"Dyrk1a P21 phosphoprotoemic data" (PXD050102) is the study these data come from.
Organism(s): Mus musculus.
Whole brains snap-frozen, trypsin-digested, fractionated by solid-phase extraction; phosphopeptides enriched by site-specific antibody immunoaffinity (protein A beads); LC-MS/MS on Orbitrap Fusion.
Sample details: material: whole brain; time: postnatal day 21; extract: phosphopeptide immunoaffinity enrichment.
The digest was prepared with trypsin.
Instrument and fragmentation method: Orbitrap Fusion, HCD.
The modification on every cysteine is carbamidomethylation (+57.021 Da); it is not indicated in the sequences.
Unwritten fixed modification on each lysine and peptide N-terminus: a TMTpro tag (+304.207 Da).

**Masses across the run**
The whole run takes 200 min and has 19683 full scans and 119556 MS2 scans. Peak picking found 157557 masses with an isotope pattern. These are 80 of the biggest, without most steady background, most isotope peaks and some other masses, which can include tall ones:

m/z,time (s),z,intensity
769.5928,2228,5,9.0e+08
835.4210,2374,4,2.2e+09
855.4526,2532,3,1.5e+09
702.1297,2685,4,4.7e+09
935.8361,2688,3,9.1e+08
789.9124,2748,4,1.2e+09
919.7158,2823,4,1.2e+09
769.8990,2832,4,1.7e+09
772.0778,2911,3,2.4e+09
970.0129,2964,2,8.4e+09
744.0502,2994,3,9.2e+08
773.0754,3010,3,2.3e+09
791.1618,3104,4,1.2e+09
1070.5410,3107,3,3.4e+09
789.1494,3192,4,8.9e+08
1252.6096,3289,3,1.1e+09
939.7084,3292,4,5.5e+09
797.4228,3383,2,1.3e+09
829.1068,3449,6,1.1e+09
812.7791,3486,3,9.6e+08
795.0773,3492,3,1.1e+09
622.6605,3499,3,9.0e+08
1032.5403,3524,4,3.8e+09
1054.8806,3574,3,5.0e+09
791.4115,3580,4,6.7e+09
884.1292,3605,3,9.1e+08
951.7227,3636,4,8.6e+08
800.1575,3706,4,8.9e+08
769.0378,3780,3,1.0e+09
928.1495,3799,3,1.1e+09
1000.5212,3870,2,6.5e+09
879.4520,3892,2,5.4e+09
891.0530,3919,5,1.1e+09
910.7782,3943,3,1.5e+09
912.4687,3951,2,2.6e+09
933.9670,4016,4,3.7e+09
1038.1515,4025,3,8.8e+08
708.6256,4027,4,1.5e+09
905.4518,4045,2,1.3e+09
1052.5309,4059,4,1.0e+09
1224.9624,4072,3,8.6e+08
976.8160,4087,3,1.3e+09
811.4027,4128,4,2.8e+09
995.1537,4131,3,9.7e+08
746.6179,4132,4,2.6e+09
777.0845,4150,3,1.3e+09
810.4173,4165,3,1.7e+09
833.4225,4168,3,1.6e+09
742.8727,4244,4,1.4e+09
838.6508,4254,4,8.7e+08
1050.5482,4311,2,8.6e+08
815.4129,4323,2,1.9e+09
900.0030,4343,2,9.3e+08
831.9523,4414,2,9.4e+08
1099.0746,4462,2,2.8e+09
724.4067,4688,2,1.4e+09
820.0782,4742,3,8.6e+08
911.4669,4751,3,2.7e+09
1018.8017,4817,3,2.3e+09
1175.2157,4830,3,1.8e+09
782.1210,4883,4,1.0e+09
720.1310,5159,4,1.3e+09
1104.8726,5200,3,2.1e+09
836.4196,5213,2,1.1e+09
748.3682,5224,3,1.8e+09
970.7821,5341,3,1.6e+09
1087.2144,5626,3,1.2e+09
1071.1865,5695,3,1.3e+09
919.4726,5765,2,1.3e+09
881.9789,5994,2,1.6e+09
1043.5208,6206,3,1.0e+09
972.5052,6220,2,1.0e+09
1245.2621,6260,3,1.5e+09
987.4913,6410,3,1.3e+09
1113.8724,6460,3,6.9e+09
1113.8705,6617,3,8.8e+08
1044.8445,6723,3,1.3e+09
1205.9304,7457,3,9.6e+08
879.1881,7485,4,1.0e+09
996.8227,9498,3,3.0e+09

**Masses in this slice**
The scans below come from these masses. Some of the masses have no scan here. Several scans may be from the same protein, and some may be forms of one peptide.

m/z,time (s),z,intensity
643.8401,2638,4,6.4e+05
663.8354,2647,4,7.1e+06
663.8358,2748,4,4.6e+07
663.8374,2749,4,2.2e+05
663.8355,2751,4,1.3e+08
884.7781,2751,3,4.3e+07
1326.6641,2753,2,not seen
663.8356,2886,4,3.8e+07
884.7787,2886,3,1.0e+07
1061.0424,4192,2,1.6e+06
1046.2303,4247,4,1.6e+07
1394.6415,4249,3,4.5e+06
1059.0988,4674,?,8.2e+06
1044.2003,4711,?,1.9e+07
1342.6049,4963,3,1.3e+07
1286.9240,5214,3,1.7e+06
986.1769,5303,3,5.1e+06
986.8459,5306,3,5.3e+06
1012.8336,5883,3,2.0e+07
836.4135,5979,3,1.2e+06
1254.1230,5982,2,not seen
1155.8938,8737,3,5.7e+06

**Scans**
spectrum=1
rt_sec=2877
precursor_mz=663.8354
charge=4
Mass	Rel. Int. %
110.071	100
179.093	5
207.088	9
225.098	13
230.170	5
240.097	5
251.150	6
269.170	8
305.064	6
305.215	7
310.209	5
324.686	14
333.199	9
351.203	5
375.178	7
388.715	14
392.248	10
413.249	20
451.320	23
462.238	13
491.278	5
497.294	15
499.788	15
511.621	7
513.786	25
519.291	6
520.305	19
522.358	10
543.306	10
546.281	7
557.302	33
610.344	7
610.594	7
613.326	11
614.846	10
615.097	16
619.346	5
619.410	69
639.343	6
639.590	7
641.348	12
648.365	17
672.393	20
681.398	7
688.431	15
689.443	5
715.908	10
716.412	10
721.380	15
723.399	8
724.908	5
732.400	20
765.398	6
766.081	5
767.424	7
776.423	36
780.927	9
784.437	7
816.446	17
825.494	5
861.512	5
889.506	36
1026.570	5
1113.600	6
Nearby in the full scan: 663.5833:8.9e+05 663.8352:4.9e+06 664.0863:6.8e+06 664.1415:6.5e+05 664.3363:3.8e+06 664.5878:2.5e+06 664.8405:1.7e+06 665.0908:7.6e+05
Peptide: SQQQLHSPALS[+79.9663]PAHS[+79.9663]PAK (prob. 0.99)
Fragment assignments: 451.320 [y1], 522.358 [y2], 619.410 [y3], 310.209 [y3²⁺], 462.238 [y5²⁺], 546.281 [y7²⁺], 392.248 [b1], 520.305 [b2], 648.365 [b3], 776.423 [b4], 889.506 [b5], 1026.570 [b6], 513.786 [b6²⁺], 1113.600 [b7], 557.302 [b7²⁺], 641.348 [b9²⁺], 688.431 [y4-H3PO4], 825.494 [y5-H3PO4], 413.249 [y5-H3PO4²⁺], 497.294 [y7-H3PO4²⁺], 721.380 [y11-H3PO4²⁺], 732.400 [b11-H3PO4²⁺], 780.927 [b12-H3PO4²⁺], 816.446 [b13-H3PO4²⁺], 861.512 [a5], 639.343 [precursor-H3PO4⁴⁺], 207.088 [int(HS-H2O)], 225.098 [int(HS)], 251.150 [int(LH)], 305.064 [int(HS[+79.9663])], 110.071 [Imm-H], 305.215 [intact tag], 639.590 [precursor-H3PO4⁴⁺ M+1]

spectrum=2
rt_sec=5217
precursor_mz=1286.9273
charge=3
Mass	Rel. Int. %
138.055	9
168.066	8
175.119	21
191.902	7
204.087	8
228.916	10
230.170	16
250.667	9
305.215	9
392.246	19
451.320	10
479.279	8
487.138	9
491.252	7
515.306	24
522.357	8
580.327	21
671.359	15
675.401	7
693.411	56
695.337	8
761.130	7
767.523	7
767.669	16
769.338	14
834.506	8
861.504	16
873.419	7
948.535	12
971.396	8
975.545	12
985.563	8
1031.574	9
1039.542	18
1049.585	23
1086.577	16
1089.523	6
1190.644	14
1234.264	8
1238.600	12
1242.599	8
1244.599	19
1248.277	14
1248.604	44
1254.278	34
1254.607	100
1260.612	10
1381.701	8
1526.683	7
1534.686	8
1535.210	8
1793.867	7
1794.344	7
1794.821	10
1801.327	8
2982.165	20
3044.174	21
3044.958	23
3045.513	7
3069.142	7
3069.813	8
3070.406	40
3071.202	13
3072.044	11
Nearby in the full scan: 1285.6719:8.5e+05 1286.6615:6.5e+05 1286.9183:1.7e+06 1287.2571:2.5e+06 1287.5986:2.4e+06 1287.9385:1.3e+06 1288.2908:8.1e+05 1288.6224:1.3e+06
Peptide: SSTLPASTPSYTSGTSPTSLSSLEEDSDSS[+79.9663]PSRR (prob. 0.70) / SSTLPASTPSYTSGTSPTSLSSLEEDSDS[+79.9663]SPSRR (prob. 0.15)
Same sequence; the site is what is uncertain.
Fragment assignments under the best match: 175.119 [y1], 515.306 [y4], 769.338 [y6], 971.396 [y8], 392.246 [b1], 479.279 [b2], 580.327 [b3], 693.411 [b4], 861.504 [b6], 948.535 [b7], 1049.585 [b8], 671.359 [y6-H3PO4], 873.419 [y8-H3PO4], 675.401 [b4-H2O], 1031.574 [b8-H2O], 1793.867 [b33-H3PO4²⁺], 1254.278 [precursor-H3PO4³⁺], 305.215 [intact tag], 1254.607 [precursor-H3PO4³⁺ M+1]

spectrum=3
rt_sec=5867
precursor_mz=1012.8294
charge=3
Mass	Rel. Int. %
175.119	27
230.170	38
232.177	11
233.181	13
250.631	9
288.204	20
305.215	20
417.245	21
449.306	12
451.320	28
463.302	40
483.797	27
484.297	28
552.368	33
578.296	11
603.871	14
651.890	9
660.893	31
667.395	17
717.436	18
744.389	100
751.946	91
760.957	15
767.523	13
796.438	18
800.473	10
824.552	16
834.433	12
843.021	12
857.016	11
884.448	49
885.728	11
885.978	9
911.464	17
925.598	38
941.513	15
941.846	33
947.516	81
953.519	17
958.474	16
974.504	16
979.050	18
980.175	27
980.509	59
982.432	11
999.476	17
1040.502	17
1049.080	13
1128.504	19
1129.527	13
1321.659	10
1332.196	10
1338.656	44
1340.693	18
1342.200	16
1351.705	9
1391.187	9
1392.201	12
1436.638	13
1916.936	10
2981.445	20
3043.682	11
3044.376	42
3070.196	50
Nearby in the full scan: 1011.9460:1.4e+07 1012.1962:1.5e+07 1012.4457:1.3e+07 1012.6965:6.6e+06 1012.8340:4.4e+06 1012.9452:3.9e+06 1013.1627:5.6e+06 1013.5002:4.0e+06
Peptide: SKTPPSNLS[+79.9663]PIEDAS[+79.9663]PTEELR (prob. 0.99)
Fragment assignments: 175.119 [y1], 288.204 [y2], 417.245 [y3], 744.389 [y6], 982.432 [y8], 1436.638 [y12], 824.552 [b2], 925.598 [b3], 463.302 [b3²⁺], 603.871 [b6²⁺], 660.893 [b7²⁺], 717.436 [b8²⁺], 884.448 [y8-H3PO4], 999.476 [y9-H3PO4], 1338.656 [y12-H3PO4], 651.890 [b7-H2O²⁺], 751.946 [b9-H3PO4²⁺], 800.473 [b10-H3PO4²⁺], 857.016 [b11-H3PO4²⁺], 979.050 [b13-H3PO4²⁺], 980.175 [precursor-H3PO4³⁺], 305.215 [intact tag], 980.509 [precursor-H3PO4³⁺ M+1]

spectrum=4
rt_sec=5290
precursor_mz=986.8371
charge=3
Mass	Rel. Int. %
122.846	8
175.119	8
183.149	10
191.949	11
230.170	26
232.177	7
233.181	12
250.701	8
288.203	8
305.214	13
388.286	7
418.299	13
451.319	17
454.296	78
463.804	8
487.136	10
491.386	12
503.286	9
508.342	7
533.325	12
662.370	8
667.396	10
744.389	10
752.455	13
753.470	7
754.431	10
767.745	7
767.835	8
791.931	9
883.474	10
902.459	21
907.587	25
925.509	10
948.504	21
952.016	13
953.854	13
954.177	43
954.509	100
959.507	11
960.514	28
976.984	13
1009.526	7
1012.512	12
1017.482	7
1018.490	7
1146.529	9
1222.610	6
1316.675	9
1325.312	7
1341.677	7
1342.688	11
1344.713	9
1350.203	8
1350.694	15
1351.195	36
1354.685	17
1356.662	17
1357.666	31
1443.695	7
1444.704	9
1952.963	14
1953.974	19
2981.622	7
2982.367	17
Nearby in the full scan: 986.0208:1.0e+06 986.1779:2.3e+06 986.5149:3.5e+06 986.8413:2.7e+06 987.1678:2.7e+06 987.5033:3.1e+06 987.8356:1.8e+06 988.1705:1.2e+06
Peptide: SKT[+79.9663]PPSN[+0.9840]LSPIEDASPTEELR isolated at M+1 (prob. 0.85)
Fragment assignments: 175.119 [y1], 288.203 [y2], 744.389 [y6], 902.459 [y8], 1017.482 [y9], 1146.529 [y10], 1356.662 [y12], 1443.695 [y13], 1952.963 [y18], 976.984 [y18²⁺], 503.286 [b3²⁺], 1018.490 [y19-H3PO4²⁺], 907.587 [b3-H3PO4], 454.296 [b3-H3PO4²⁺], 953.854 [precursor-H3PO4³⁺], 305.214 [intact tag], 1357.666 [y12 M+1], 1444.704 [y13 M+1], 1953.974 [y18 M+1]

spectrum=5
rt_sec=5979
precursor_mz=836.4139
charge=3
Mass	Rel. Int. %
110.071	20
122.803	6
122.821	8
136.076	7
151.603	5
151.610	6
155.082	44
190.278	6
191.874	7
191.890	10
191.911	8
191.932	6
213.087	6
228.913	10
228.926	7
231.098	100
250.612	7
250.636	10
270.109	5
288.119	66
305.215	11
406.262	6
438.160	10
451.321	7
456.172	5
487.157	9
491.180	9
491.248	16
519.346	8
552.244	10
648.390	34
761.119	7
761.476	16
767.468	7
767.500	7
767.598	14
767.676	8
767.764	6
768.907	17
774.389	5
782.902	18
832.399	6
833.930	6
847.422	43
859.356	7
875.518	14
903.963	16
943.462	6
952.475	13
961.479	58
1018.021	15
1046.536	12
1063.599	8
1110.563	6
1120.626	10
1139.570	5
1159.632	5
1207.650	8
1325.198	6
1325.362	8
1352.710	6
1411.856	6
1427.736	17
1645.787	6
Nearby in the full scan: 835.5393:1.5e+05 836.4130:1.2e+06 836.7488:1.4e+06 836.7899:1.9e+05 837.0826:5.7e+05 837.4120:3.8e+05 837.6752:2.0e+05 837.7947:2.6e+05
Peptide: TIELNSTGSYGHELDLGQGPD (prob. 0.99)
Fragment assignments: 231.098 [y2], 288.119 [y3], 406.262 [b1], 519.346 [b2], 648.390 [b3], 761.476 [b4], 875.518 [b5], 1063.599 [b7], 1120.626 [b8], 1207.650 [b9], 1427.736 [b11], 782.902 [b12²⁺], 847.422 [b13²⁺], 903.963 [b14²⁺], 961.479 [b15²⁺], 1018.021 [b16²⁺], 1046.536 [b17²⁺], 1110.563 [b18²⁺], 213.087 [y2-H2O], 270.109 [y3-H2O], 456.172 [y5-NH3], 1352.710 [b10-H2O], 774.389 [b12-NH3²⁺], 952.475 [b15-H2O²⁺], 155.082 [int(GP)], 110.071 [Imm-H], 136.076 [Imm-Y], 305.215 [intact tag]

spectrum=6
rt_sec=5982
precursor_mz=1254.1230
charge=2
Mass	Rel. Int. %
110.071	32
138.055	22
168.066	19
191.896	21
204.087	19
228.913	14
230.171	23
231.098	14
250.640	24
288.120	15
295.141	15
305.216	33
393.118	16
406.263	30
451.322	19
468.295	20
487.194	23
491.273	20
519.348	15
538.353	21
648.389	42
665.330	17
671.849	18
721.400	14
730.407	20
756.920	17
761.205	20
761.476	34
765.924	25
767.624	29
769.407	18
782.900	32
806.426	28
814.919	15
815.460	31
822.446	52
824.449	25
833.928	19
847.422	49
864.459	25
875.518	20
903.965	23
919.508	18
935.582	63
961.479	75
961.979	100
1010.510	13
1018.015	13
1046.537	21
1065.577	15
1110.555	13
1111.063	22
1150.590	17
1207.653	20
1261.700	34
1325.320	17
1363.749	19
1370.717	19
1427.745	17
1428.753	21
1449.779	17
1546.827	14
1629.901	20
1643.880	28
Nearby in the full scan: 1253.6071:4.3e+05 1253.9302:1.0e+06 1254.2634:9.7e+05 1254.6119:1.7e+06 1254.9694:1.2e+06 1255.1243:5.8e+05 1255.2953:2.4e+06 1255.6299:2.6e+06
The same neutral mass as scan 5, at another charge and at about the same time. Recurring here: scan 5's b13²⁺, b14²⁺, b15²⁺, b16²⁺, b17²⁺, b18²⁺, y2 and y3.
Peptide: TIELNSTGSYGHELDLGQGPD (prob. 0.99)
Fragment assignments: 231.098 [y2], 288.120 [y3], 406.263 [b1], 519.348 [b2], 648.389 [b3], 761.476 [b4], 875.518 [b5], 1207.653 [b9], 1370.717 [b10], 1427.745 [b11], 782.900 [b12²⁺], 847.422 [b13²⁺], 903.965 [b14²⁺], 961.479 [b15²⁺], 1018.015 [b16²⁺], 1046.537 [b17²⁺], 1110.555 [b18²⁺], 487.194 [int(YGHE)], 110.071 [Imm-H], 305.216 [intact tag], 961.979 [b15²⁺ M+1], 1111.063 [b18²⁺ M+1], 1428.753 [b11 M+1]

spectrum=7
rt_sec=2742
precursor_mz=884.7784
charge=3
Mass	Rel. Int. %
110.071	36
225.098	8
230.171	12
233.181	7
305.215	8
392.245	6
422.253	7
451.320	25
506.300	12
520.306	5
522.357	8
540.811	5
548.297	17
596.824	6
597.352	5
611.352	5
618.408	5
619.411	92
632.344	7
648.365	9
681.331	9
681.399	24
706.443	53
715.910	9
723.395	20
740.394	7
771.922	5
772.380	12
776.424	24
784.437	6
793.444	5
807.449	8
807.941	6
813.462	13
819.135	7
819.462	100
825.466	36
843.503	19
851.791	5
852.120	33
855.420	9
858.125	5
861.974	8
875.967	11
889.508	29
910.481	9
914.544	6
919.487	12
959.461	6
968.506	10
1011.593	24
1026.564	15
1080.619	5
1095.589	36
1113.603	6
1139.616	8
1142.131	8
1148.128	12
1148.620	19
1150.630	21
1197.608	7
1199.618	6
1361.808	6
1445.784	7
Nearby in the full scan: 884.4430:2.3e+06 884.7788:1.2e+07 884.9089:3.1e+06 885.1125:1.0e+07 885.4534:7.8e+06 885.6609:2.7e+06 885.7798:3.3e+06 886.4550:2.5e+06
The same neutral mass as scan 1, in a different charge state, but 2 min earlier. A modification may sit on another residue here, which would move the fragments between the two sites. The peaks in common include scan 1's b2, b3, b4, b5, b6, y1, y2 and y3.
Peptide: SQQQLHS[+79.9663]PALS[+79.9663]PAHSPAK (prob. 0.99)
Fragment assignments: 451.320 [y1], 522.357 [y2], 619.411 [y3], 706.443 [y4], 843.503 [y5], 422.253 [y5²⁺], 914.544 [y6], 1011.593 [y7], 506.300 [y7²⁺], 392.245 [b1], 520.306 [b2], 648.365 [b3], 776.424 [b4], 889.508 [b5], 1026.564 [b6], 681.331 [b9²⁺], 1080.619 [y8-H3PO4], 540.811 [y8-H3PO4²⁺], 597.352 [y9-H3PO4²⁺], 681.399 [y11-H3PO4²⁺], 1095.589 [b7-H3PO4], 548.297 [b7-H3PO4²⁺], 596.824 [b8-H3PO4²⁺], 632.344 [b9-H3PO4²⁺], 772.380 [b11-H3PO4²⁺], 852.120 [precursor-H3PO4³⁺], 225.098 [int(HS)], 110.071 [Imm-H], 305.215 [intact tag]

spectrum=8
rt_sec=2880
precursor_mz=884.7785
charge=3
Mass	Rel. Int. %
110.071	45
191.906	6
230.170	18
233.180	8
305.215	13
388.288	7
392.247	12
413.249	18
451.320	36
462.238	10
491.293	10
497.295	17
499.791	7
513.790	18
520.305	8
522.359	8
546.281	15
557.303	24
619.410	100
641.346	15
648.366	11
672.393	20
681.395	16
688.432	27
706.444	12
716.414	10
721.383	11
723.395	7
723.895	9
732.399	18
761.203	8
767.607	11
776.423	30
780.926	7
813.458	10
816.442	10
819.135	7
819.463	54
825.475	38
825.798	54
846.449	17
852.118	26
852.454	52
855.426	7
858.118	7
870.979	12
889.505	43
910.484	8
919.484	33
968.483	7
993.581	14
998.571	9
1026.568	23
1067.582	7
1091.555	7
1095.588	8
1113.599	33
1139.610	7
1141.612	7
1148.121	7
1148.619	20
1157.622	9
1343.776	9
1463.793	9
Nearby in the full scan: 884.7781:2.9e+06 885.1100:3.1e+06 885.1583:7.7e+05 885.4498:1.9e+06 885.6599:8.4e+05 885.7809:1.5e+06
The same precursor as scan 7, but 2 min later. A modification may sit on another residue here, which would move the fragments between the two sites. Recurring here: scan 7's b2, b3, b4, b5, b6, y1, y2 and y3.
Peptide: SQQQLHSPALS[+79.9663]PAHS[+79.9663]PAK (prob. 0.99)
Fragment assignments: 451.320 [y1], 522.359 [y2], 619.410 [y3], 462.238 [y5²⁺], 1091.555 [y7], 546.281 [y7²⁺], 392.247 [b1], 520.305 [b2], 648.366 [b3], 776.423 [b4], 889.505 [b5], 1026.568 [b6], 513.790 [b6²⁺], 1113.599 [b7], 557.303 [b7²⁺], 641.346 [b9²⁺], 688.432 [y4-H3PO4], 413.249 [y5-H3PO4²⁺], 993.581 [y7-H3PO4], 497.295 [y7-H3PO4²⁺], 721.383 [y11-H3PO4²⁺], 1095.588 [b7-H2O], 1463.793 [b11-H3PO4], 732.399 [b11-H3PO4²⁺], 780.926 [b12-H3PO4²⁺], 816.442 [b13-H3PO4²⁺], 968.483 [b15-H3PO4²⁺], 998.571 [a6], 852.118 [precursor-H3PO4³⁺], 110.071 [Imm-H], 305.215 [intact tag], 852.454 [precursor-H3PO4³⁺ M+1]

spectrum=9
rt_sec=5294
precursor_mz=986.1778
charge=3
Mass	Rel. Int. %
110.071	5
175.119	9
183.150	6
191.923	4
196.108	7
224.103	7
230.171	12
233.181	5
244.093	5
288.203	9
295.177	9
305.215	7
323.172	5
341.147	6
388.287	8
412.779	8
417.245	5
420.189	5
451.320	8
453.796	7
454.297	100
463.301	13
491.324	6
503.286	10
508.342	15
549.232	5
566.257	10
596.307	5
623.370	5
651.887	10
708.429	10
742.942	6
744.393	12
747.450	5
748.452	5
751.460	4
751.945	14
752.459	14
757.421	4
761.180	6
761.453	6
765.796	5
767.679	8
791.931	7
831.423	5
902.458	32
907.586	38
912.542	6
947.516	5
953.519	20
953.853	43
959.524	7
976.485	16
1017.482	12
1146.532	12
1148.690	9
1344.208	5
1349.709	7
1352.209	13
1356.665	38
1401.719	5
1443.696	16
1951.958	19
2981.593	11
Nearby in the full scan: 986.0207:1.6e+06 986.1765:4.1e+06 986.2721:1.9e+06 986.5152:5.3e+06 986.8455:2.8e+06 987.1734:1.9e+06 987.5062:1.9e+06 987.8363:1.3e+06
Compared with scan 3, this peptide measures about 79.95 Da lighter. The peaks in common include that scan's y1, y2, y3 and y6. Moved by the same mass: that scan's y8 to 902.458, y12 to 1356.665.
Peptide: SKT[+79.9663]PPSNLSPIEDASPTEELR (prob. 0.95)
Fragment assignments: 175.119 [y1], 288.203 [y2], 417.245 [y3], 744.393 [y6], 831.423 [y7], 902.458 [y8], 1017.482 [y9], 1146.532 [y10], 1356.665 [y12], 1443.696 [y13], 1951.958 [y18], 976.485 [y18²⁺], 412.779 [b2²⁺], 503.286 [b3²⁺], 757.421 [b8²⁺], 907.586 [b3-H3PO4], 454.297 [b3-H3PO4²⁺], 651.887 [b7-H3PO4²⁺], 708.429 [b8-H3PO4²⁺], 751.945 [b9-H3PO4²⁺], 791.931 [b9-H2O²⁺], 953.519 [precursor-H3PO4³⁺], 596.307 [int(PPSNLS)], 305.215 [intact tag], 953.853 [precursor-H3PO4³⁺ M+1]

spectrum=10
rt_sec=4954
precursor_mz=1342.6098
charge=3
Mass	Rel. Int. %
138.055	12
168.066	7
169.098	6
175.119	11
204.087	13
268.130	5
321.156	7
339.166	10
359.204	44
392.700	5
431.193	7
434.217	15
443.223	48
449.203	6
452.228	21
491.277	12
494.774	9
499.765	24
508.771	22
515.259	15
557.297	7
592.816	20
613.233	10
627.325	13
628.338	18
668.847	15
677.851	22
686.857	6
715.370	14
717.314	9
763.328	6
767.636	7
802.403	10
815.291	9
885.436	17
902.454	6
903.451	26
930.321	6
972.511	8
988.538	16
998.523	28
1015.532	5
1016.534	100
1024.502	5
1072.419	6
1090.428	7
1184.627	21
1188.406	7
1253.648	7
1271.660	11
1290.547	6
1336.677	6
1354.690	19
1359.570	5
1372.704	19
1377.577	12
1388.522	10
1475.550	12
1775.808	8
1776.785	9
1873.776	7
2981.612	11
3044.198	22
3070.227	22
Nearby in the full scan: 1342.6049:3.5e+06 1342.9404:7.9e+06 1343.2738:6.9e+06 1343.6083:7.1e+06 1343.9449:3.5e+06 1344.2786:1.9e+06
Peptide: GEHSSTLPASTPSYTSGTSPTSLSSLEEDSDSS[+79.9663]PSR (prob. 0.90) / GEHSSTLPASTPSYTSGTSPTSLSSLEEDSDS[+79.9663]SPSR (prob. 0.10)
Same sequence; the site is what is uncertain.
Fragment assignments under the best match: 175.119 [y1], 359.204 [y3], 613.233 [y5], 815.291 [y7], 930.321 [y8], 1188.406 [y10], 1388.522 [y12], 1475.550 [y13], 1873.776 [y17], 491.277 [b2], 628.338 [b3], 715.370 [b4], 802.403 [b5], 903.451 [b6], 452.228 [b6²⁺], 1016.534 [b7], 508.771 [b7²⁺], 557.297 [b8²⁺], 1184.627 [b9], 592.816 [b9²⁺], 1271.660 [b10], 1372.704 [b11], 686.857 [b11²⁺], 515.259 [y5-H3PO4], 717.314 [y7-H3PO4], 1090.428 [y10-H3PO4], 1290.547 [y12-H3PO4], 1377.577 [y13-H3PO4], 1775.808 [y17-H3PO4], 392.700 [b5-H2O²⁺], 885.436 [b6-H2O], 443.223 [b6-H2O²⁺], 998.523 [b7-H2O], 499.765 [b7-H2O²⁺], 1253.648 [b10-H2O], 627.325 [b10-H2O²⁺], 1354.690 [b11-H2O], 677.851 [b11-H2O²⁺], 1024.502 [b18-H2O²⁺], 988.538 [a7], 169.098 [int(PA)], 449.203 [int(TPSY)]

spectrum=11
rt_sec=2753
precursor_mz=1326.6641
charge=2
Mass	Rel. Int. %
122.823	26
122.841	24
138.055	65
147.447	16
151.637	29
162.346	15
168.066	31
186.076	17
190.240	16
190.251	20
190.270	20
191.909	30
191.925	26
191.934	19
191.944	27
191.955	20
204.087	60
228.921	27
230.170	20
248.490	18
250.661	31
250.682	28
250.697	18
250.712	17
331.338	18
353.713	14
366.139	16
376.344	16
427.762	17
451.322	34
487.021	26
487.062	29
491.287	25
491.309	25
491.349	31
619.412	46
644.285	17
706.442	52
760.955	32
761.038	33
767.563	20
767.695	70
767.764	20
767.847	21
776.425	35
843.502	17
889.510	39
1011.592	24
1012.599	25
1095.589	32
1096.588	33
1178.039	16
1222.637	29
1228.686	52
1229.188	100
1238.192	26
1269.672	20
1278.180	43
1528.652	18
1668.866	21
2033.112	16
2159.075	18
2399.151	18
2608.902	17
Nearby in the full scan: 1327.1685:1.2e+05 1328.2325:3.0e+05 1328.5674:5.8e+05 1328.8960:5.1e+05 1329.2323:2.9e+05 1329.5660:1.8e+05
The same neutral mass as scan 8, at another charge, but 2 min earlier. A modification may sit on another residue here, which would move the fragments between the two sites. The peaks in common include that scan's b4, b5, y1 and y3.
Peptide: SQQQLHS[+79.9663]PALS[+79.9663]PAHSPAK (prob. 0.90)
Fragment assignments: 451.322 [y1], 619.412 [y3], 706.442 [y4], 843.502 [y5], 1011.592 [y7], 776.425 [b4], 889.510 [b5], 1095.589 [b7-H3PO4], 1012.599 [y7 M+1], 1096.588 [b7-H3PO4 M+1]

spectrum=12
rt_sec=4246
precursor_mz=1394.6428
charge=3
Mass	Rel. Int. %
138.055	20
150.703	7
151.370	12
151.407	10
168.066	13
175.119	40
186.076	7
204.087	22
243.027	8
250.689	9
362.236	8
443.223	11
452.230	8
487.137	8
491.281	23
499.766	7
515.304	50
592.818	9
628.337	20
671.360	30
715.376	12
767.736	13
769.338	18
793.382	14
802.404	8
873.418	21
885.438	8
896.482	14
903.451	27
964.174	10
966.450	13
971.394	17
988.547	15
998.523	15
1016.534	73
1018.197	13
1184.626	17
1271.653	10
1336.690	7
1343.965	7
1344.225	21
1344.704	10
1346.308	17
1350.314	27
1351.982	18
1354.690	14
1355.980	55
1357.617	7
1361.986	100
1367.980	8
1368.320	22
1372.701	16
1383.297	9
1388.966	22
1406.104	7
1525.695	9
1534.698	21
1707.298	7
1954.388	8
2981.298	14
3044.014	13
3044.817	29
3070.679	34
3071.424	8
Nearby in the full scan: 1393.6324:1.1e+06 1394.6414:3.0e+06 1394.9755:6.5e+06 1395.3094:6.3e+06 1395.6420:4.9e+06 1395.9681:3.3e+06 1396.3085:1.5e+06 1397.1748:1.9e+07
Against scan 10, the neutral mass is about 156.10 Da heavier. The peaks in common include that scan's b6, b6²⁺, b7, b9, b9²⁺, b10, b11 and y1. Moved by the same mass: that scan's y3 to 515.304 (y4 here), y5 to 769.338 (y6 here), y7 to 971.394 (y8 here).
Peptide: GEHSSTLPASTPSYTSGTSPTSLSSLEEDSDSS[+79.9663]PSRR (prob. 0.80) / GEHSSTLPASTPSYTSGTSPTSLSSLEEDSDS[+79.9663]SPSRR (prob. 0.10)
Same sequence; the site is what is uncertain.
Fragment assignments under the best match: 175.119 [y1], 515.304 [y4], 769.338 [y6], 971.394 [y8], 362.236 [b1], 491.281 [b2], 628.337 [b3], 715.376 [b4], 802.404 [b5], 903.451 [b6], 452.230 [b6²⁺], 1016.534 [b7], 1184.626 [b9], 592.818 [b9²⁺], 1271.653 [b10], 1372.701 [b11], 1707.298 [b31²⁺], 671.360 [y6-H3PO4], 873.418 [y8-H3PO4], 966.450 [y18-H3PO4²⁺], 2981.298 [y28-NH3], 1534.698 [y30-H3PO4²⁺], 885.438 [b6-H2O], 443.223 [b6-H2O²⁺], 998.523 [b7-H2O], 499.766 [b7-H2O²⁺], 1354.690 [b11-H2O], 1344.704 [a11], 1361.986 [precursor-H3PO4³⁺], 1388.966 [precursor-NH3³⁺]

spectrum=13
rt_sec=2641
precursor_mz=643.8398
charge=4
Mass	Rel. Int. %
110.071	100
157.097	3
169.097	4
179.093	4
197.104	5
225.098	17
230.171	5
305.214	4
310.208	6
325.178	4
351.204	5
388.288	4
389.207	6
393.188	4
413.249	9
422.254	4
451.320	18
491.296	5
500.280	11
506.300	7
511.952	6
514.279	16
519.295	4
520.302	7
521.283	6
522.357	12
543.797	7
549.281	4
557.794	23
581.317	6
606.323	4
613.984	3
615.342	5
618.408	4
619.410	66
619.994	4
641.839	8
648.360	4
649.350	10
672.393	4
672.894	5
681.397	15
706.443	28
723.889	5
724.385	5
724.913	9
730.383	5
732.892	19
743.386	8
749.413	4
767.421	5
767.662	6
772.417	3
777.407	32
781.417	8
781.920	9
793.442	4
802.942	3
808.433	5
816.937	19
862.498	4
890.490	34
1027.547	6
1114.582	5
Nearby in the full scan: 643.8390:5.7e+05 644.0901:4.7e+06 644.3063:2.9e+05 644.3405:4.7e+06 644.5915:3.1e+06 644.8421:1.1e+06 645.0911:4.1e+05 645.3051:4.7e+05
Relative to scan 1, this peptide measures about 79.98 Da lighter. The peaks in common include scan 1's b2, b3, y1, y2, y3 and y3²⁺. Shifted by that mass, divided by the ion's charge: scan 1's y5²⁺ to 422.254, y7²⁺ to 506.300.
Peptide: SQQQLHSPALS[+79.9663]PAHSPAK (prob. 0.95)
Fragment assignments: 451.320 [y1], 522.357 [y2], 619.410 [y3], 310.208 [y3²⁺], 706.443 [y4], 422.254 [y5²⁺], 506.300 [y7²⁺], 730.383 [y11²⁺], 520.302 [b2], 648.360 [b3], 413.249 [y5-H2O²⁺], 681.397 [y11-H3PO4²⁺], 724.913 [y12-H3PO4²⁺], 793.442 [y13-H3PO4²⁺], 169.097 [int(PA)], 197.104 [int(HS-CO)], 225.098 [int(HS)], 393.188 [int(HSPA)], 110.071 [Imm-H], 305.214 [intact tag]

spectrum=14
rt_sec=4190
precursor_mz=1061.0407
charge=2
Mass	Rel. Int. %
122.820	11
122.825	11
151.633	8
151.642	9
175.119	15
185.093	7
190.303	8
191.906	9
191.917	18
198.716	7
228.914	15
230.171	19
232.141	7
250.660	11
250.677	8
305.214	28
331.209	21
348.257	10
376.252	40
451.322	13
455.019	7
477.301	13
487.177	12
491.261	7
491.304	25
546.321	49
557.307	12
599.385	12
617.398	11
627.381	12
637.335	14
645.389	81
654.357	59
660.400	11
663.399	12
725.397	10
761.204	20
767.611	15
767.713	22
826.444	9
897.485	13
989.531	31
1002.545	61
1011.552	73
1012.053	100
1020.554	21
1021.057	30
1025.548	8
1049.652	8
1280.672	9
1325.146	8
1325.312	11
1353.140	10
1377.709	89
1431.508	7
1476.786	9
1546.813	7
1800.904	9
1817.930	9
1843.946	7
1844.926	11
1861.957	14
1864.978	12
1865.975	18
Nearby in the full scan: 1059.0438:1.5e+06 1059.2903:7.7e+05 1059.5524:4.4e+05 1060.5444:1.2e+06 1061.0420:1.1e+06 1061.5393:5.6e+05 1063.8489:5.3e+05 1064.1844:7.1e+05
Peptide: ATS[+79.9663]VPGPTQATAPPEVGR isolated at M+1 (prob. 0.99)
Fragment assignments: 175.119 [y1], 232.141 [y2], 331.209 [y3], 557.307 [y5], 654.357 [y6], 725.397 [y7], 826.444 [y8], 897.485 [y9], 1025.548 [y10], 1280.672 [y13], 1377.709 [y14], 1476.786 [y15], 376.252 [b1], 477.301 [b2], 637.335 [y6-NH3], 546.321 [b3-H3PO4], 645.389 [b4-H3PO4], 348.257 [a1], 1011.552 [precursor-H3PO4²⁺], 305.214 [intact tag], 1012.053 [precursor-H3PO4²⁺ M+1]

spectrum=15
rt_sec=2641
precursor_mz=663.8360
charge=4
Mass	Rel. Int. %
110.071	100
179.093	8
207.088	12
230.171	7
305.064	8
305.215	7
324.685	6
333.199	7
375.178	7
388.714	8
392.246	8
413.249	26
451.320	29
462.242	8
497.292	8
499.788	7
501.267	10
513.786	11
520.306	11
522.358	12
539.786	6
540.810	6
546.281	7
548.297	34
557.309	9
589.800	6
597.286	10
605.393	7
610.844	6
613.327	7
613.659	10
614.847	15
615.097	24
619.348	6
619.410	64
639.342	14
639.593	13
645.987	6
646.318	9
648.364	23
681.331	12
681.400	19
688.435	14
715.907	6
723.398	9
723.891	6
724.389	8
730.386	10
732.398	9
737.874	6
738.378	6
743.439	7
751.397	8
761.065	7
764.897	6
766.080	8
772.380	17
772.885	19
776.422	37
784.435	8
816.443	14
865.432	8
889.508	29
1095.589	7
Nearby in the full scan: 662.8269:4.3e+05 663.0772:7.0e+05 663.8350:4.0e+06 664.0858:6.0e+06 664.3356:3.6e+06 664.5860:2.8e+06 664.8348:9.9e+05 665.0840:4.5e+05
Same neutral mass as scan 8, in a different charge state, but 4 min earlier. A modification may sit on another residue here, which would move the fragments between the two sites. The peaks in common include that scan's b4, b5, b6²⁺, y1, y2, y3, y5²⁺ and y7²⁺.
Peptide: SQQQLHS[+79.9663]PALSPAHS[+79.9663]PAK (prob. 0.99)
Fragment assignments: 451.320 [y1], 522.358 [y2], 619.410 [y3], 462.242 [y5²⁺], 546.281 [y7²⁺], 589.800 [y8²⁺], 730.386 [y11²⁺], 392.246 [b1], 520.306 [b2], 648.364 [b3], 776.422 [b4], 889.508 [b5], 513.786 [b6²⁺], 597.286 [b7²⁺], 681.331 [b9²⁺], 737.874 [b10²⁺], 865.432 [b13²⁺], 688.435 [y4-H3PO4], 413.249 [y5-H3PO4²⁺], 497.292 [y7-H3PO4²⁺], 540.810 [y8-H3PO4²⁺], 681.400 [y11-H3PO4²⁺], 764.897 [y12-H3PO4²⁺], 1095.589 [b7-H3PO4], 548.297 [b7-H3PO4²⁺], 732.398 [b11-H3PO4²⁺], 772.380 [b11-H2O²⁺], 816.443 [b13-H3PO4²⁺], 639.342 [precursor-H3PO4⁴⁺], 305.064 [int(HS[+79.9663])], 110.071 [Imm-H], 305.215 [intact tag], 639.593 [precursor-H3PO4⁴⁺ M+1], 738.378 [b10²⁺ M+1], 772.885 [b11-H2O²⁺ M+1]

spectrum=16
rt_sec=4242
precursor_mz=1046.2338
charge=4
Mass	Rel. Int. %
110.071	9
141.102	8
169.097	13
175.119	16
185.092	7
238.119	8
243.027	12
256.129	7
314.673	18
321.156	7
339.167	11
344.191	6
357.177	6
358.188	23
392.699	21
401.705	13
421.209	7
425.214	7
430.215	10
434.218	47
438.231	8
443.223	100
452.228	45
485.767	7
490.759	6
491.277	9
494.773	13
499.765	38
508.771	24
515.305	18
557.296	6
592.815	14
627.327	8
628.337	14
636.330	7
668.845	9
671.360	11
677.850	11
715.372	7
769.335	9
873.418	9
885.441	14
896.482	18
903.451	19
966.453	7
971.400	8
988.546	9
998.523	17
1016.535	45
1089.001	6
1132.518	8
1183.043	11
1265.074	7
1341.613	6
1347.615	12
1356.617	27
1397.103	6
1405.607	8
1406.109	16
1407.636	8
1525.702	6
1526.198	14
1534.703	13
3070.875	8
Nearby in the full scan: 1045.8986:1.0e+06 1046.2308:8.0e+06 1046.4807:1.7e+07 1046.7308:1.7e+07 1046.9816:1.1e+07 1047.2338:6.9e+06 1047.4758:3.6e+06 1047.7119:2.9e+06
Relative to scan 10, the neutral mass is about 156.10 Da heavier. The peaks in common include that scan's b4, b6, b6²⁺, b7, b7²⁺, b8²⁺, b9²⁺ and y1. Shifted by that mass: that scan's y3 to 515.305 (y4 here), y5 to 769.335 (y6 here), y7 to 971.400 (y8 here).
Peptide: GEHSSTLPASTPSYTSGTSPTSLSSLEEDSDSS[+79.9663]PSRR (prob. 0.70) / GEHSSTLPASTPSYTSGTSPTSLSSLEEDSDS[+79.9663]SPSRR (prob. 0.25)
Same sequence; the site is what is uncertain.
Fragment assignments under the best match: 175.119 [y1], 515.305 [y4], 769.335 [y6], 971.400 [y8], 1405.607 [y26²⁺], 491.277 [b2], 628.337 [b3], 314.673 [b3²⁺], 715.372 [b4], 358.188 [b4²⁺], 401.705 [b5²⁺], 903.451 [b6], 452.228 [b6²⁺], 1016.535 [b7], 508.771 [b7²⁺], 557.296 [b8²⁺], 592.815 [b9²⁺], 636.330 [b10²⁺], 671.360 [y6-H3PO4], 873.418 [y8-H3PO4], 966.453 [y18-H3PO4²⁺], 1089.001 [y21-H3PO4²⁺], 1132.518 [y22-H3PO4²⁺], 1183.043 [y23-H3PO4²⁺], 1356.617 [y26-H3PO4²⁺], 1397.103 [y26-NH3²⁺], 1534.703 [y30-H3PO4²⁺], 392.699 [b5-H2O²⁺], 885.441 [b6-H2O], 443.223 [b6-H2O²⁺], 998.523 [b7-H2O], 499.765 [b7-H2O²⁺], 627.327 [b10-H2O²⁺], 677.850 [b11-H2O²⁺], 988.546 [a7], 141.102 [int(PA-CO)], 169.097 [int(PA)], 185.092 [int(PS)], 238.119 [int(PAS-H2O)], 256.129 [int(PAS)], 357.177 [int(PAST)], 110.071 [Imm-H], 1406.109 [y26²⁺ M+1]

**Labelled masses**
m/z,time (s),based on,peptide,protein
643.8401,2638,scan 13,SQQQLHSPALS[+79.9663]PAHSPAK,Bsn
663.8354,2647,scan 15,SQQQLHS[+79.9663]PALSPAHS[+79.9663]PAK,Bsn
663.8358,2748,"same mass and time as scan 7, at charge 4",SQQQLHS[+79.9663]PALS[+79.9663]PAHSPAK,Bsn
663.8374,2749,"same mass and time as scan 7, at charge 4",SQQQLHS[+79.9663]PALS[+79.9663]PAHSPAK,Bsn
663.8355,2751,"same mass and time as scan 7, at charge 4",SQQQLHS[+79.9663]PALS[+79.9663]PAHSPAK,Bsn
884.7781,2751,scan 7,SQQQLHS[+79.9663]PALS[+79.9663]PAHSPAK,Bsn
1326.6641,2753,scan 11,SQQQLHS[+79.9663]PALS[+79.9663]PAHSPAK,Bsn
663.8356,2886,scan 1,SQQQLHSPALS[+79.9663]PAHS[+79.9663]PAK,Bsn
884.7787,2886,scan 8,SQQQLHSPALS[+79.9663]PAHS[+79.9663]PAK,Bsn
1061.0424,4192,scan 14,ATS[+79.9663]VPGPTQATAPPEVGR isolated at M+1,Bsn
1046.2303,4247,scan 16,GEHSSTLPASTPSYTSGTSPTSLSSLEEDSDSS[+79.9663]PSRR (site uncertain),Bsn
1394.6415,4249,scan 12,GEHSSTLPASTPSYTSGTSPTSLSSLEEDSDSS[+79.9663]PSRR (site uncertain),Bsn
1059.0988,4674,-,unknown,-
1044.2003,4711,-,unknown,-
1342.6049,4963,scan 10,GEHSSTLPASTPSYTSGTSPTSLSSLEEDSDSS[+79.9663]PSR (site uncertain),Bsn
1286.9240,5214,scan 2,SSTLPASTPSYTSGTSPTSLSSLEEDSDSS[+79.9663]PSRR (site uncertain),Bsn
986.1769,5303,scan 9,SKT[+79.9663]PPSNLSPIEDASPTEELR,Bsn
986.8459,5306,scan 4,SKT[+79.9663]PPSN[+0.9840]LSPIEDASPTEELR isolated at M+1,Bsn
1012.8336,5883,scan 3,SKTPPSNLS[+79.9663]PIEDAS[+79.9663]PTEELR,Bsn
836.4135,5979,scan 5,TIELNSTGSYGHELDLGQGPD,Bsn
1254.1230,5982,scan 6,TIELNSTGSYGHELDLGQGPD,Bsn
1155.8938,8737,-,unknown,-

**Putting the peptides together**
- Scans 1, 2, 3, 4, 5, 6, 7, 8, 9, 10, 11, 12, 13, 14, 15 and 16: 7 peptides of Protein bassoon (Bsn, O88737). These scans cover residues 235-252, 282-299, 943-963, 987-1023 and 1100-1120 of its 3942 residues.